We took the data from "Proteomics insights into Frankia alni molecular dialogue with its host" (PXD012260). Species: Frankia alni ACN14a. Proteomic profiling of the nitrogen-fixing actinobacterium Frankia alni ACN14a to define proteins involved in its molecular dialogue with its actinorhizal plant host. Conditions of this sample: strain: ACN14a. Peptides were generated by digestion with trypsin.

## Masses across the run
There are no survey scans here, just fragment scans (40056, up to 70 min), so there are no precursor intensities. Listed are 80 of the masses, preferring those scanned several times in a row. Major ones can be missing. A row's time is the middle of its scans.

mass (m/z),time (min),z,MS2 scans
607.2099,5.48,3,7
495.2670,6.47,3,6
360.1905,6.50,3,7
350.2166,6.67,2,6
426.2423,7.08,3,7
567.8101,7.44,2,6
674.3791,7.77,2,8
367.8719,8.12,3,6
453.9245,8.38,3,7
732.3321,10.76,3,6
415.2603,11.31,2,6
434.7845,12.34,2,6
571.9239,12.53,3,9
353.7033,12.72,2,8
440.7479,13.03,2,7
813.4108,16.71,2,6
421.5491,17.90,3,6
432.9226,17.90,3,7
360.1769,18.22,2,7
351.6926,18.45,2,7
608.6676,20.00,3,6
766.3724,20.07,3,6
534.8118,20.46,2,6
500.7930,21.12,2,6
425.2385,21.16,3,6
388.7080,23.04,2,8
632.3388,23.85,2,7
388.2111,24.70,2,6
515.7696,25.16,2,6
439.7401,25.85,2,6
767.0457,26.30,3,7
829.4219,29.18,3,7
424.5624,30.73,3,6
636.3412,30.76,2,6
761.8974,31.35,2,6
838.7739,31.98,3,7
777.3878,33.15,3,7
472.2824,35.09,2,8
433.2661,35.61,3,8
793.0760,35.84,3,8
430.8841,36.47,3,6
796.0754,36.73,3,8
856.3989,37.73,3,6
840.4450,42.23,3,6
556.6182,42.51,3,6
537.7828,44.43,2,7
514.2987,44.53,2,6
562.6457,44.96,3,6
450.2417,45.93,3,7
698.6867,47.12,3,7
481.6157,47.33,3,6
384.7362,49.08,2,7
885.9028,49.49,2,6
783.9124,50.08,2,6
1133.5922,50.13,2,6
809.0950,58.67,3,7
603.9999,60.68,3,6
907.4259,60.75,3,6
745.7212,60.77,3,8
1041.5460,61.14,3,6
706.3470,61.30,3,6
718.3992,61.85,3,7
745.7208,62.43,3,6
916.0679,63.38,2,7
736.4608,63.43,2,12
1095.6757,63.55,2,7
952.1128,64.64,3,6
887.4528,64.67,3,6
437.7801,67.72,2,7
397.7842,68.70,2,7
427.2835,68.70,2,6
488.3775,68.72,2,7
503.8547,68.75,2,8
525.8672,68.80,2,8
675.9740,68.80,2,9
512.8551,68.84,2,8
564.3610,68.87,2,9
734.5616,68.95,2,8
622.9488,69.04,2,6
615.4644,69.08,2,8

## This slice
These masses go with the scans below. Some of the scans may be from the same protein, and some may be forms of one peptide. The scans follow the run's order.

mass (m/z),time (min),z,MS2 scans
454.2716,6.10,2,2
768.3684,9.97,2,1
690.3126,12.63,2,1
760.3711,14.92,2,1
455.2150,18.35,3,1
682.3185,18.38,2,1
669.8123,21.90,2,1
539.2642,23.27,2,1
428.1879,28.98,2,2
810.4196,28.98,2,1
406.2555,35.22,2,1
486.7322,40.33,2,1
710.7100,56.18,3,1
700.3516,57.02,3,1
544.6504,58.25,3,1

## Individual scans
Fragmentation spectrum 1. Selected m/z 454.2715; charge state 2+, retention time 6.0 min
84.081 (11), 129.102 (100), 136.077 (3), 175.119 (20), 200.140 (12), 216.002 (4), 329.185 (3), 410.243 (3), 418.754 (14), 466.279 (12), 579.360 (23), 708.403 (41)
Best candidate: AKELYKR (99%)
Peak annotations: 84.081 -> imm K-17 | 136.077 -> imm Y | 175.119 -> y1 | 200.140 -> b2 | 329.185 -> b3 | 410.243 -> y6-17^2+ | 418.754 -> y6^2+ | 466.279 -> y3 | 579.360 -> y4 | 708.403 -> y5

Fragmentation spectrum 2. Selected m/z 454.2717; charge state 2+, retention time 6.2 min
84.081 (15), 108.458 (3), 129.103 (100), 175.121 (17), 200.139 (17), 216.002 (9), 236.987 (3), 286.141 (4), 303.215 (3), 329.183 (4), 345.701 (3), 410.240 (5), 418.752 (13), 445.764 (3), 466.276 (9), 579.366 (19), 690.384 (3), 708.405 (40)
Same precursor as scan 1 and at about the same time. The peaks in common include scan 1's b2, b3, y1, y3, y4, y5 and y6^2+.
Best candidate: AKELYKR (99%)
Peak annotations: 84.081 -> imm K-17 | 175.121 -> y1 | 200.139 -> b2 | 303.215 -> y2 | 329.183 -> b3 | 345.701 -> y5-18^2+ | 410.240 -> y6-17^2+ | 418.752 -> y6^2+ | 445.764 -> precursor-17^2+ | 466.276 -> y3 | 579.366 -> y4 | 690.384 -> y5-18 | 708.405 -> y5

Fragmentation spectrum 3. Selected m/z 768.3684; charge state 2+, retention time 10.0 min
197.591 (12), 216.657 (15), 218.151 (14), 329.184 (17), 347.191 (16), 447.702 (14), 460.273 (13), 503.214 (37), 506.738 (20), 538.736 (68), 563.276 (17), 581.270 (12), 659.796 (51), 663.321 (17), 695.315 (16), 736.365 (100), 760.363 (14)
Best candidate: RYSEGM[Oxidation]HQAIEAK (90%)
Peak annotations: 218.151 -> y2 | 329.184 -> y3-18 | 347.191 -> y3 | 460.273 -> y4 | 503.214 -> b8^2+ | 538.736 -> b9^2+ | 659.796 -> b11^2+ | 695.315 -> b12^2+ | 736.365 -> precursor-64^2+

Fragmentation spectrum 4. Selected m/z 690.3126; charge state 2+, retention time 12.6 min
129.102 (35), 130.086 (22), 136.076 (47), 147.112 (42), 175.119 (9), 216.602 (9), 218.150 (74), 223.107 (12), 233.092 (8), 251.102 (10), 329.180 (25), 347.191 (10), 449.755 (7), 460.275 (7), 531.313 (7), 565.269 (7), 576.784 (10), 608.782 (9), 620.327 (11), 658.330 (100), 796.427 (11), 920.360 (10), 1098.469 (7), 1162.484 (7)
Compared with scan 3, this peptide measures about 156.11 Da lighter. The peaks in common include that scan's y2, y3 and y4.
Best candidate: YSEGM[Oxidation]HQAIEAK (90%)
Peak annotations: 129.102 -> y1-18 | 130.086 -> y1-17 | 136.076 -> imm Y | 147.112 -> y1 | 218.150 -> y2 | 223.107 -> a2 | 233.092 -> b2-18 | 251.102 -> b2 | 329.180 -> y3-18 | 347.191 -> y3 | 460.275 -> y4 | 531.313 -> y5 | 565.269 -> y10^2+ | 576.784 -> y11-64^2+ | 608.782 -> y11^2+ | 796.427 -> y7 | 920.360 -> b8 | 1162.484 -> b10

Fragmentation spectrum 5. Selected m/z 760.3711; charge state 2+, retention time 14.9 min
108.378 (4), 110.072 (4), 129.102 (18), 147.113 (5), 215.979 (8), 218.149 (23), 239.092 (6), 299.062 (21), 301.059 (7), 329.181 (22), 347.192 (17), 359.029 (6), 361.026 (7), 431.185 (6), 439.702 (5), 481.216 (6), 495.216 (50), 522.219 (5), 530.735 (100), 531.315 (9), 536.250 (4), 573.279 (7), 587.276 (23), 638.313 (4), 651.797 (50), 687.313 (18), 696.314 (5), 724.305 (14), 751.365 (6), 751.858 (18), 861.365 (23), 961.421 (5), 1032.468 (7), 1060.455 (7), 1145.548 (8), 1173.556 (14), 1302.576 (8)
Relative to scan 3, the neutral mass is about 15.99 Da lighter. Shared peaks include that scan's y2 and y3. Shifted by that mass, divided by the ion's charge: that scan's b8^2+ to 495.216, b9^2+ to 530.735, b11^2+ to 651.797, b12^2+ to 687.313.
Best candidate: RYSEGMHQAIEAK (99%)
Peak annotations: 110.072 -> imm H | 129.102 -> y1-18 | 147.113 -> y1 | 218.149 -> y2 | 329.181 -> y3-18 | 347.192 -> y3 | 431.185 -> b7^2+ | 495.216 -> b8^2+ | 522.219 -> b9-17^2+ | 530.735 -> b9^2+ | 531.315 -> y5 | 536.250 -> b4 | 587.276 -> b10^2+ | 651.797 -> b11^2+ | 687.313 -> b12^2+ | 696.314 -> a6 | 724.305 -> b6 | 751.365 -> precursor-18^2+ | 751.858 -> precursor-17^2+ | 861.365 -> b7 | 1032.468 -> a9 | 1060.455 -> b9 | 1145.548 -> a10 | 1173.556 -> b10 | 1302.576 -> b11

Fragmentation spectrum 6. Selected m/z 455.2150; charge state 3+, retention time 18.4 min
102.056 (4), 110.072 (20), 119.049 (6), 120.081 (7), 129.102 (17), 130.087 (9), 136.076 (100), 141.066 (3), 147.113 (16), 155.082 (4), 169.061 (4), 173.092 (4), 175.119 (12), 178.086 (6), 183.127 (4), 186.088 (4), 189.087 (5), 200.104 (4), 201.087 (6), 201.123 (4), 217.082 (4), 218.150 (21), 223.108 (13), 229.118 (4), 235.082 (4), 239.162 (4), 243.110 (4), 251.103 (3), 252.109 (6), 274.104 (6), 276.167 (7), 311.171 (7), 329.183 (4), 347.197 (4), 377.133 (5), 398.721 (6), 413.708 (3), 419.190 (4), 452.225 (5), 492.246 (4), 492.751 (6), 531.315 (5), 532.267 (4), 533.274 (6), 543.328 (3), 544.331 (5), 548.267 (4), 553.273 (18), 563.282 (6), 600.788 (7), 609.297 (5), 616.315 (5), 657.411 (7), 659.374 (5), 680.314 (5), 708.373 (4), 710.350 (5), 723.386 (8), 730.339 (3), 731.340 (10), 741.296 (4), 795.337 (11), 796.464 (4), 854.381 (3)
Compared with scan 4, the neutral mass is about 15.99 Da lighter. The peaks in common include scan 4's b2, y1, y2, y3 and y5. Shifted by that mass, divided by the ion's charge: that scan's y11^2+ to 600.788.
Best candidate: YSEGMHQAIEAK (99%)
Peak annotations: 102.056 -> imm E | 110.072 -> imm H | 129.102 -> y1-18 | 130.087 -> y1-17 | 136.076 -> imm Y | 147.113 -> y1 | 173.092 -> int. EA-28 | 189.087 -> int. SE-28 | 200.104 -> int. QA | 201.087 -> int. EA | 201.123 -> y2-17 | 217.082 -> int. SE | 218.150 -> y2 | 223.108 -> a2 | 251.103 -> b2 | 274.104 -> int. SEG | 329.183 -> y3-18 | 347.197 -> y3 | 398.721 -> y7^2+ | 492.751 -> y9^2+ | 531.315 -> y5 | 548.267 -> y10-18^2+ | 600.788 -> y11^2+ | 659.374 -> y6

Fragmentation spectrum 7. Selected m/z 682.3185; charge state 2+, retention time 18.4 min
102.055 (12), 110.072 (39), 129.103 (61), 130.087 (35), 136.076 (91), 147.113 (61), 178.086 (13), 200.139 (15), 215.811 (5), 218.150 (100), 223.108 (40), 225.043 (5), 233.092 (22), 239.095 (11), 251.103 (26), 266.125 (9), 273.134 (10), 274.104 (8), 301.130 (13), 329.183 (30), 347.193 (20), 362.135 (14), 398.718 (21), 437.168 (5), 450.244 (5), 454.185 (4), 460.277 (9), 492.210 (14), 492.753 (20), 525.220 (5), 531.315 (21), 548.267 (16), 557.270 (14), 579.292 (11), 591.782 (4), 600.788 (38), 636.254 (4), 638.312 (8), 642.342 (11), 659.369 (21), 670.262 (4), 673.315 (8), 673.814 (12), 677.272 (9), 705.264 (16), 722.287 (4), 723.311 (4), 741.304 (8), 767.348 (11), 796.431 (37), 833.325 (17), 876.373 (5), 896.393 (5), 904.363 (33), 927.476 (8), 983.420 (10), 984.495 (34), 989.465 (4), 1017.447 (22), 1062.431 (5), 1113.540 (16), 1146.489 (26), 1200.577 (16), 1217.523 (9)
The same neutral mass as scan 6, in a different charge state and at about the same time. Shared peaks include scan 6's y1, y2, y3, y5, y6, y7^2+, y9^2+ and y11^2+.
Best candidate: YSEGMHQAIEAK (99%)
Peak annotations: 102.055 -> imm E | 110.072 -> imm H | 129.103 -> y1-18 | 130.087 -> y1-17 | 136.076 -> imm Y | 147.113 -> y1 | 200.139 -> y2-18 | 218.150 -> y2 | 223.108 -> a2 | 233.092 -> b2-18 | 251.103 -> b2 | 266.125 -> int. HQ | 274.104 -> int. SEG | 329.183 -> y3-18 | 347.193 -> y3 | 362.135 -> b3-18 | 398.718 -> y7^2+ | 437.168 -> b4 | 450.244 -> int. HQAI | 454.185 -> int. GMHQ | 460.277 -> y4 | 492.753 -> y9^2+ | 531.315 -> y5 | 548.267 -> y10-18^2+ | 557.270 -> y10^2+ | 591.782 -> y11-18^2+ | 600.788 -> y11^2+ | 642.342 -> y6-17 | 659.369 -> y6 | 673.315 -> precursor-18^2+ | 673.814 -> precursor-17^2+ | 677.272 -> a6 | 705.264 -> b6 | 796.431 -> y7 | 833.325 -> b7 | 876.373 -> a8 | 904.363 -> b8 | 927.476 -> y8 | 984.495 -> y9 | 1017.447 -> b9 | 1113.540 -> y10 | 1146.489 -> b10 | 1200.577 -> y11 | 1217.523 -> b11

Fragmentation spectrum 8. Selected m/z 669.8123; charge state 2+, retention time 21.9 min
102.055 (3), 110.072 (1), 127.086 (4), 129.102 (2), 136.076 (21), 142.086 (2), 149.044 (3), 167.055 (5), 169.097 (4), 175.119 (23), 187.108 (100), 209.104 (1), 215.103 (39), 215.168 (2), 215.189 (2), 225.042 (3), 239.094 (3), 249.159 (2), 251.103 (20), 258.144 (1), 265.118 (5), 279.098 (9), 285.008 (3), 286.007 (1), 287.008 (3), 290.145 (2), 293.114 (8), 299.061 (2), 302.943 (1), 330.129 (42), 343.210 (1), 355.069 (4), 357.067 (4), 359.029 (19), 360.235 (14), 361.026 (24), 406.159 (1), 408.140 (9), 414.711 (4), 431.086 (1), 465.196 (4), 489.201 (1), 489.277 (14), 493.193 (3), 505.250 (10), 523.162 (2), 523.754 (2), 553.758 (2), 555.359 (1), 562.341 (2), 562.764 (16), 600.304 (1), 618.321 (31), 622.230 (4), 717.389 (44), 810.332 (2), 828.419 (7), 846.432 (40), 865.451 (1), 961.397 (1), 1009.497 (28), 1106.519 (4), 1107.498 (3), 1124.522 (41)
Best candidate: DVDYEVEEGKR (99%)
Peak annotations: 102.055 -> imm E | 136.076 -> imm Y | 175.119 -> y1 | 187.108 -> a2 | 215.103 -> b2 | 251.103 -> int. DY-28 | 265.118 -> int. YE-28 | 279.098 -> int. DY | 293.114 -> int. YE | 330.129 -> b3 | 343.210 -> y3-17 | 360.235 -> y3 | 408.140 -> int. DYE | 414.711 -> y7-18^2+ | 465.196 -> a4 | 489.277 -> y4 | 493.193 -> b4 | 505.250 -> y8^2+ | 553.758 -> y9-18^2+ | 562.764 -> y9^2+ | 600.304 -> y5-18 | 618.321 -> y5 | 622.230 -> b5 | 717.389 -> y6 | 828.419 -> y7-18 | 846.432 -> y7 | 1009.497 -> y8 | 1106.519 -> y9-18 | 1107.498 -> y9-17 | 1124.522 -> y9

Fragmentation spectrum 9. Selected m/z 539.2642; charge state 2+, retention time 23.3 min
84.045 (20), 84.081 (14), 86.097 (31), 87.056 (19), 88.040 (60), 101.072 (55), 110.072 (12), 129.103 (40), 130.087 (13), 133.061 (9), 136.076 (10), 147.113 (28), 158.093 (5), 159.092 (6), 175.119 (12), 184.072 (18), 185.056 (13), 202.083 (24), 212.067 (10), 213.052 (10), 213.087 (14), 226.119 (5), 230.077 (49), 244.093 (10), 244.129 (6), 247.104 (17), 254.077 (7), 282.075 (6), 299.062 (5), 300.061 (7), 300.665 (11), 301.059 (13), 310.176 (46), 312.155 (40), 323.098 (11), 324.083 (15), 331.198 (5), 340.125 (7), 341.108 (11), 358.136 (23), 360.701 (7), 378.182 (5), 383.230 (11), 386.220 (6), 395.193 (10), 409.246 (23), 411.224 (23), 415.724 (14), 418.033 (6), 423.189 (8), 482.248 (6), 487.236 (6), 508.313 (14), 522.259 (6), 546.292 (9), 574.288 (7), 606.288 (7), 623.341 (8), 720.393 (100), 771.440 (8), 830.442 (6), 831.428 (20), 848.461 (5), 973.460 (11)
Best candidate: NDQPDVVYK (99%)
Peak annotations: 84.045 -> imm Q-17 | 84.081 -> imm K-17 | 87.056 -> a1 | 88.040 -> imm D | 101.072 -> imm Q | 129.103 -> y1-18 | 130.087 -> y1-17 | 136.076 -> imm Y | 147.113 -> y1 | 202.083 -> a2 | 212.067 -> b2-18 | 213.052 -> b2-17 | 213.087 -> int. PD | 226.119 -> int. QP | 230.077 -> b2 | 244.093 -> int. DQ | 310.176 -> y2 | 312.155 -> int. PDV | 340.125 -> b3-18 | 341.108 -> b3-17 | 358.136 -> b3 | 360.701 -> y6^2+ | 409.246 -> y3 | 411.224 -> int. PDVV | 415.724 -> y7-18^2+ | 482.248 -> y8^2+ | 508.313 -> y4 | 574.288 -> int. PDVVY | 623.341 -> y5 | 720.393 -> y6 | 830.442 -> y7-18 | 831.428 -> y7-17

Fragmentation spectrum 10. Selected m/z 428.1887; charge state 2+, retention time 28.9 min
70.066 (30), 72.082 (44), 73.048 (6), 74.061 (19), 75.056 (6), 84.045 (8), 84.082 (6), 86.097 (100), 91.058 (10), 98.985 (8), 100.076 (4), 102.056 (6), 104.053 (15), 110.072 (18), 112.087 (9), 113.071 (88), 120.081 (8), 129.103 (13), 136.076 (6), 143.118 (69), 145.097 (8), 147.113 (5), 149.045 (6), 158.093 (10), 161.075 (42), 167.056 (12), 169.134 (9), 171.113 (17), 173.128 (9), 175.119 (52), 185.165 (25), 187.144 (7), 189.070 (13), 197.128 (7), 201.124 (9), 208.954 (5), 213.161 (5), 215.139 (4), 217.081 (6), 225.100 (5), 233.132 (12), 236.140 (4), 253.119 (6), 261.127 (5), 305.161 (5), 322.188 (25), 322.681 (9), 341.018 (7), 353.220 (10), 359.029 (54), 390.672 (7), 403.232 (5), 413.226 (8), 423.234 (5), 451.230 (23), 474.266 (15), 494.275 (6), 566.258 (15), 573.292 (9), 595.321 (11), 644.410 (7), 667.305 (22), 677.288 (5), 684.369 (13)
Best candidate: GMTDEFR (99%)
Peak annotations: 74.061 -> imm T | 84.045 -> imm E-18 | 102.056 -> imm E | 104.053 -> imm M | 112.087 -> imm R-17 | 120.081 -> imm F | 158.093 -> y1-17 | 161.075 -> a2 | 175.119 -> y1 | 189.070 -> b2 | 305.161 -> y2-17 | 322.188 -> y2 | 390.672 -> y6-18^2+ | 451.230 -> y3 | 566.258 -> y4 | 667.305 -> y5

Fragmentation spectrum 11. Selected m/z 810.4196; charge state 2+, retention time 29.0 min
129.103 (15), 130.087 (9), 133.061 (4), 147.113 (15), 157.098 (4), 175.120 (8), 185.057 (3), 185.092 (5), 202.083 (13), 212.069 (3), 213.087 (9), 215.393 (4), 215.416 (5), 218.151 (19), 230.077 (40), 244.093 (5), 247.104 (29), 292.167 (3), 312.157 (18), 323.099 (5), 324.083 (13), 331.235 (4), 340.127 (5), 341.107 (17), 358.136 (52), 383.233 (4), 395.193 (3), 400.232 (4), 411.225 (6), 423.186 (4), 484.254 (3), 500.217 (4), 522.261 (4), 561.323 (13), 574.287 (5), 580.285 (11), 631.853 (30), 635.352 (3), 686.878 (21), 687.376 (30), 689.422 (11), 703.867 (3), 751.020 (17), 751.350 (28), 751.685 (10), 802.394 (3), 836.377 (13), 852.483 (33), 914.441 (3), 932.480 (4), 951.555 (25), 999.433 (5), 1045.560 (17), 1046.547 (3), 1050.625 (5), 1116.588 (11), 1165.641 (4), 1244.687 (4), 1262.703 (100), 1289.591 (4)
Against scan 9, the neutral mass is about 542.31 Da heavier. Recurring here: scan 9's b2, b3 and y1. Shifted by that mass: scan 9's y2 to 852.483 (y7 here), y3 to 951.555 (y8 here), y4 to 1050.625 (y9 here), y5 to 1165.641 (y10 here), y6 to 1262.703 (y11 here).
Best candidate: NDQPDVVYKTEIAK (99%)
Peak annotations: 129.103 -> y1-18 | 130.087 -> y1-17 | 147.113 -> y1 | 185.092 -> int. PD-28 | 202.083 -> a2 | 212.069 -> b2-18 | 213.087 -> int. PD | 218.151 -> y2 | 230.077 -> b2 | 244.093 -> int. DQ | 292.167 -> int. YK | 312.157 -> int. PDV | 331.235 -> y3 | 340.127 -> b3-18 | 341.107 -> b3-17 | 358.136 -> b3 | 411.225 -> int. PDVV | 561.323 -> y5 | 574.287 -> int. PDVVY | 631.853 -> y11^2+ | 686.878 -> y12-18^2+ | 687.376 -> y12-17^2+ | 689.422 -> y6 | 852.483 -> y7 | 951.555 -> y8 | 1050.625 -> y9 | 1165.641 -> y10 | 1244.687 -> y11-18 | 1262.703 -> y11 | 1289.591 -> b11

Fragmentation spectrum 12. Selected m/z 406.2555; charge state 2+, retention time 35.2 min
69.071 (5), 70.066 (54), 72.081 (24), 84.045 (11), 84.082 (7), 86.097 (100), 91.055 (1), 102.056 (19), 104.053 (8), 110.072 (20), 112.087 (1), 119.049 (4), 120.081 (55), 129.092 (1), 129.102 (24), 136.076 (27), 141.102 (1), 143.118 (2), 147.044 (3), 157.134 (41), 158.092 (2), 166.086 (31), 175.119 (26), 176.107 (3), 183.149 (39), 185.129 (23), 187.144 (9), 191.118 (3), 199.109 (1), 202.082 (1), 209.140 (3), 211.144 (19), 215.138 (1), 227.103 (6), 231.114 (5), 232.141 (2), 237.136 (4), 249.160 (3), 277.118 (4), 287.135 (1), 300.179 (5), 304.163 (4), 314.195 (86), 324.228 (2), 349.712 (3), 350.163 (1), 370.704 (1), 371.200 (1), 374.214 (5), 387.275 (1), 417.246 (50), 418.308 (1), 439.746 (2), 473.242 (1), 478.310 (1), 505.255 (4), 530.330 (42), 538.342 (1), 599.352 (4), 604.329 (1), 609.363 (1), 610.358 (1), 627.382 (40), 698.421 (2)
Best candidate: IAPLLER (99%)
Peak annotations: 70.066 -> imm P | 84.045 -> imm E-18 | 86.097 -> imm L/I | 102.056 -> imm E | 112.087 -> imm R-17 | 157.134 -> a2 | 158.092 -> y1-17 | 175.119 -> y1 | 183.149 -> int. PL-28 | 185.129 -> b2 | 211.144 -> int. PL | 287.135 -> y2-17 | 304.163 -> y2 | 314.195 -> y5^2+ | 324.228 -> int. PLL | 349.712 -> y6^2+ | 417.246 -> y3 | 530.330 -> y4 | 610.358 -> y5-17 | 627.382 -> y5 | 698.421 -> y6

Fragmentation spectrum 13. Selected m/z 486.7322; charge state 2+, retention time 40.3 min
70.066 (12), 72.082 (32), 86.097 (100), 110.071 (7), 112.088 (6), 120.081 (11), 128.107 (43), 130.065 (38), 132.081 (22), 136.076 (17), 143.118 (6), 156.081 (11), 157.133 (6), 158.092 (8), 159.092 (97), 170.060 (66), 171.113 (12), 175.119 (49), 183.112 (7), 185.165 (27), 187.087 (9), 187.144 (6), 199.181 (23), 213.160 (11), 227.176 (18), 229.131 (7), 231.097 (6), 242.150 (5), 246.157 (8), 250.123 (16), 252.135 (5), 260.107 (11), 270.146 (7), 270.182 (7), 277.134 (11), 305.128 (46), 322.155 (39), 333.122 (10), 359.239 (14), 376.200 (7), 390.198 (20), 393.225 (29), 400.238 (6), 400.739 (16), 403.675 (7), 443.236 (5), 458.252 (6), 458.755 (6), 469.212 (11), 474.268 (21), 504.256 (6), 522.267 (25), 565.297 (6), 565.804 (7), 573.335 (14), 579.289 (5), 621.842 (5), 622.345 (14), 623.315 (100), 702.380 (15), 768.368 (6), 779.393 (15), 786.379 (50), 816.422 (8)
Best candidate: WYTEFAR (99%)
Peak annotations: 112.088 -> imm R-17 | 120.081 -> imm F | 136.076 -> imm Y | 158.092 -> y1-17 | 159.092 -> imm W | 175.119 -> y1 | 229.131 -> y2-17 | 246.157 -> y2 | 322.155 -> a2 | 376.200 -> y3-17 | 393.225 -> y3 | 504.256 -> y4-18 | 522.267 -> y4 | 623.315 -> y5 | 768.368 -> y6-18 | 786.379 -> y6

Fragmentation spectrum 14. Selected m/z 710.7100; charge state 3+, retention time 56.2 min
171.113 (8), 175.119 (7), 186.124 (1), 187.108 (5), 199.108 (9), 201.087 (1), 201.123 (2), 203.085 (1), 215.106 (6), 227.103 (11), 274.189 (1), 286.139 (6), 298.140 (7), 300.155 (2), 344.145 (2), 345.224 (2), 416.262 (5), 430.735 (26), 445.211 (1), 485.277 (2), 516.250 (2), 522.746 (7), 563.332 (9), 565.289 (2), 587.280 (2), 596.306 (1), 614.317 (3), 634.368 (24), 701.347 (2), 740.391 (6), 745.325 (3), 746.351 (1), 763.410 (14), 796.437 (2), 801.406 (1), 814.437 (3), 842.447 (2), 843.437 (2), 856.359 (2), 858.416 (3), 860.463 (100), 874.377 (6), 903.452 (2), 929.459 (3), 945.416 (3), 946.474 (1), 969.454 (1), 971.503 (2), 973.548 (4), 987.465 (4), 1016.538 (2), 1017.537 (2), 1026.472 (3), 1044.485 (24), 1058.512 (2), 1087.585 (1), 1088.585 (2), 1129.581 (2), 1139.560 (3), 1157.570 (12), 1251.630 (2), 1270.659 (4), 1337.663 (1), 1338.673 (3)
Best candidate: VAEGKESLDDLLPEAFAAVR (99%)
Peak annotations: 171.113 -> b2 | 175.119 -> y1 | 186.124 -> int. GK | 199.108 -> int. PE-28 | 201.087 -> int. AE | 201.123 -> int. SL | 227.103 -> int. PE | 274.189 -> y2 | 298.140 -> int. PEA | 300.155 -> b3 | 344.145 -> int. LDD | 345.224 -> y3 | 416.262 -> y4 | 430.735 -> y8^2+ | 445.211 -> int. PEAF | 485.277 -> b5 | 522.746 -> b10^2+ | 563.332 -> y5 | 587.280 -> int. PEAFAA | 596.306 -> b6-18 | 614.317 -> b6 | 634.368 -> y6 | 701.347 -> b7 | 763.410 -> y7 | 814.437 -> b8 | 842.447 -> y8-18 | 843.437 -> y8-17 | 860.463 -> y8 | 929.459 -> b9 | 971.503 -> y18-18^2+ | 973.548 -> y9 | 1026.472 -> b10-18 | 1044.485 -> b10 | 1129.581 -> a11 | 1139.560 -> b11-18 | 1157.570 -> b11 | 1270.659 -> b12
Probable second peptide in the scan: DVAMVFQSYALYPHMTVR (3+, m/z 710.02): 286.139 -> b3 | 516.250 -> b5 | 740.391 -> y6 | 903.452 -> y7 | 1016.538 -> y8 | 1337.663 -> y11

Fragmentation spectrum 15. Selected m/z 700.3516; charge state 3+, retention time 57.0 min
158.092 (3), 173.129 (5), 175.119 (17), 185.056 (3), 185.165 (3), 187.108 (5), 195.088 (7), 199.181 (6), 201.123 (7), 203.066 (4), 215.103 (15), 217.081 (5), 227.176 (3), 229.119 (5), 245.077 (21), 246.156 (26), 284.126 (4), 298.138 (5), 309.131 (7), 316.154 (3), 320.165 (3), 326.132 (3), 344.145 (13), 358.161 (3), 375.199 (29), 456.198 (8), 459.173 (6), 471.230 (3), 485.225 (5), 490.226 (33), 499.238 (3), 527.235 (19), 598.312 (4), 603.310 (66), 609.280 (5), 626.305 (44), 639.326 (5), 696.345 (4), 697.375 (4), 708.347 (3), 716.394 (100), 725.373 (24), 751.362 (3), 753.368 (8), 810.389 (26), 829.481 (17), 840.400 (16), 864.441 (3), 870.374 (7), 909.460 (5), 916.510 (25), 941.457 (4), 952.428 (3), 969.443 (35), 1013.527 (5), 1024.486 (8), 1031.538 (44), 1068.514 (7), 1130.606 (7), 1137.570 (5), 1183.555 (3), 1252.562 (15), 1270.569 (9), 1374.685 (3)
Best candidate: GHNFAVVDEVDSILIDEAR (99%)
Peak annotations: 158.092 -> y1-17 | 173.129 -> int. SI-28 | 175.119 -> y1 | 185.056 -> int. DS-18 | 187.108 -> int. VD-28 | 195.088 -> b2 | 199.181 -> int. IL-28 | 201.123 -> int. SI | 203.066 -> int. DS | 215.103 -> int. VD | 217.081 -> int. DE-28 | 227.176 -> int. IL | 229.119 -> int. EV | 245.077 -> int. DE | 246.156 -> y2 | 309.131 -> b3 | 326.132 -> int. VDE-18 | 344.145 -> int. VDE | 358.161 -> int. IDE | 375.199 -> y3 | 456.198 -> b4 | 459.173 -> int. DEVD | 485.225 -> b9^2+ | 490.226 -> y4 | 499.238 -> a5 | 527.235 -> b5 | 598.312 -> a6 | 603.310 -> y5 | 609.280 -> b6-17 | 626.305 -> b6 | 697.375 -> a7 | 708.347 -> b7-17 | 716.394 -> y6 | 725.373 -> b7 | 829.481 -> y7 | 840.400 -> b8 | 916.510 -> y8 | 969.443 -> b9 | 1013.527 -> y9-18 | 1031.538 -> y9 | 1068.514 -> b10 | 1130.606 -> y10 | 1252.562 -> b12-18 | 1270.569 -> b12 | 1374.685 -> y12

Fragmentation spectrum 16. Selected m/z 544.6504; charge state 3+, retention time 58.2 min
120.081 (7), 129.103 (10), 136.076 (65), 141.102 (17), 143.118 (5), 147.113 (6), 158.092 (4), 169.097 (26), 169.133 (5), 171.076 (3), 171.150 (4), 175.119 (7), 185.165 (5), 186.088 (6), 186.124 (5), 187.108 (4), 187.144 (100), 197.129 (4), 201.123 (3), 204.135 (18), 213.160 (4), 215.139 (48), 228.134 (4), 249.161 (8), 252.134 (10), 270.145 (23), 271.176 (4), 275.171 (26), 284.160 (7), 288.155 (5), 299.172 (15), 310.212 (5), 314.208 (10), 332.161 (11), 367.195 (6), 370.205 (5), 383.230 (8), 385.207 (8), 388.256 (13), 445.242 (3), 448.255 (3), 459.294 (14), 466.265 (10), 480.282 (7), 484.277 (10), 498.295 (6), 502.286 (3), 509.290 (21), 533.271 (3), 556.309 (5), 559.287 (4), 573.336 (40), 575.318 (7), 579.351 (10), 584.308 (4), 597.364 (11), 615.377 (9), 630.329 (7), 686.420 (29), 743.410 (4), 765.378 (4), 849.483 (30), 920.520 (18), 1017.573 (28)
Best candidate: TLVSTLPAYLNALAGK (99%)
Peak annotations: 129.103 -> y1-18 | 136.076 -> imm Y | 141.102 -> int. PA-28 | 147.113 -> y1 | 158.092 -> int. NA-28 | 169.097 -> int. PA | 185.165 -> int. LV-28 | 186.088 -> int. NA | 186.124 -> y2-18 | 187.108 -> y2-17 | 187.144 -> a2 | 197.129 -> b2-18 | 204.135 -> y2 | 213.160 -> int. LV | 215.139 -> b2 | 228.134 -> int. LN | 270.145 -> int. VST-18 | 275.171 -> y3 | 288.155 -> int. VST | 299.172 -> int. LNA | 314.208 -> b3 | 332.161 -> int. PAY | 383.230 -> b4-18 | 388.256 -> y4 | 445.242 -> int. LPAY | 459.294 -> y5 | 484.277 -> b5-18 | 502.286 -> b5 | 509.290 -> y10^2+ | 556.309 -> y6-17 | 559.287 -> int. PAYLN | 573.336 -> y6 | 597.364 -> b6-18 | 615.377 -> b6 | 630.329 -> int. PAYLNA | 686.420 -> y7 | 849.483 -> y8 | 920.520 -> y9 | 1017.573 -> y10

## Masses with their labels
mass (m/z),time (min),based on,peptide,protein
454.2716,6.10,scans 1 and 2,AKELYKR,secA
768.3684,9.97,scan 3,RYSEGM[Oxidation]HQAIEAK,secA
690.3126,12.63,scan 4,YSEGM[Oxidation]HQAIEAK,secA
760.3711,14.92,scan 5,RYSEGMHQAIEAK,secA
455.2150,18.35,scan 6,YSEGMHQAIEAK,secA
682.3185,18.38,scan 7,YSEGMHQAIEAK,secA
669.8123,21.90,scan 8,DVDYEVEEGKR,secA
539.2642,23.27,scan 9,NDQPDVVYK,secA
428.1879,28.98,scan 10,GMTDEFR,secA
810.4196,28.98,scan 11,NDQPDVVYKTEIAK,secA
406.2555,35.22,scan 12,IAPLLER,secA
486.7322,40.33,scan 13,WYTEFAR,secA
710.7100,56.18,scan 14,VAEGKESLDDLLPEAFAAVR,secA
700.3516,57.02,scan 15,GHNFAVVDEVDSILIDEAR,secA
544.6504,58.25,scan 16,TLVSTLPAYLNALAGK,secA

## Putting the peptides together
- Scans 1, 2, 3, 4, 5, 6, 7, 8, 9, 10, 11, 12, 13, 14, 15 and 16: 12 peptides of Protein translocase subunit SecA (secA, Q0RR55). These scans cover residues 42-48, 51-70, 107-122, 200-218, 233-257, 296-302, 328-340 and 401-414 of its 987 residues.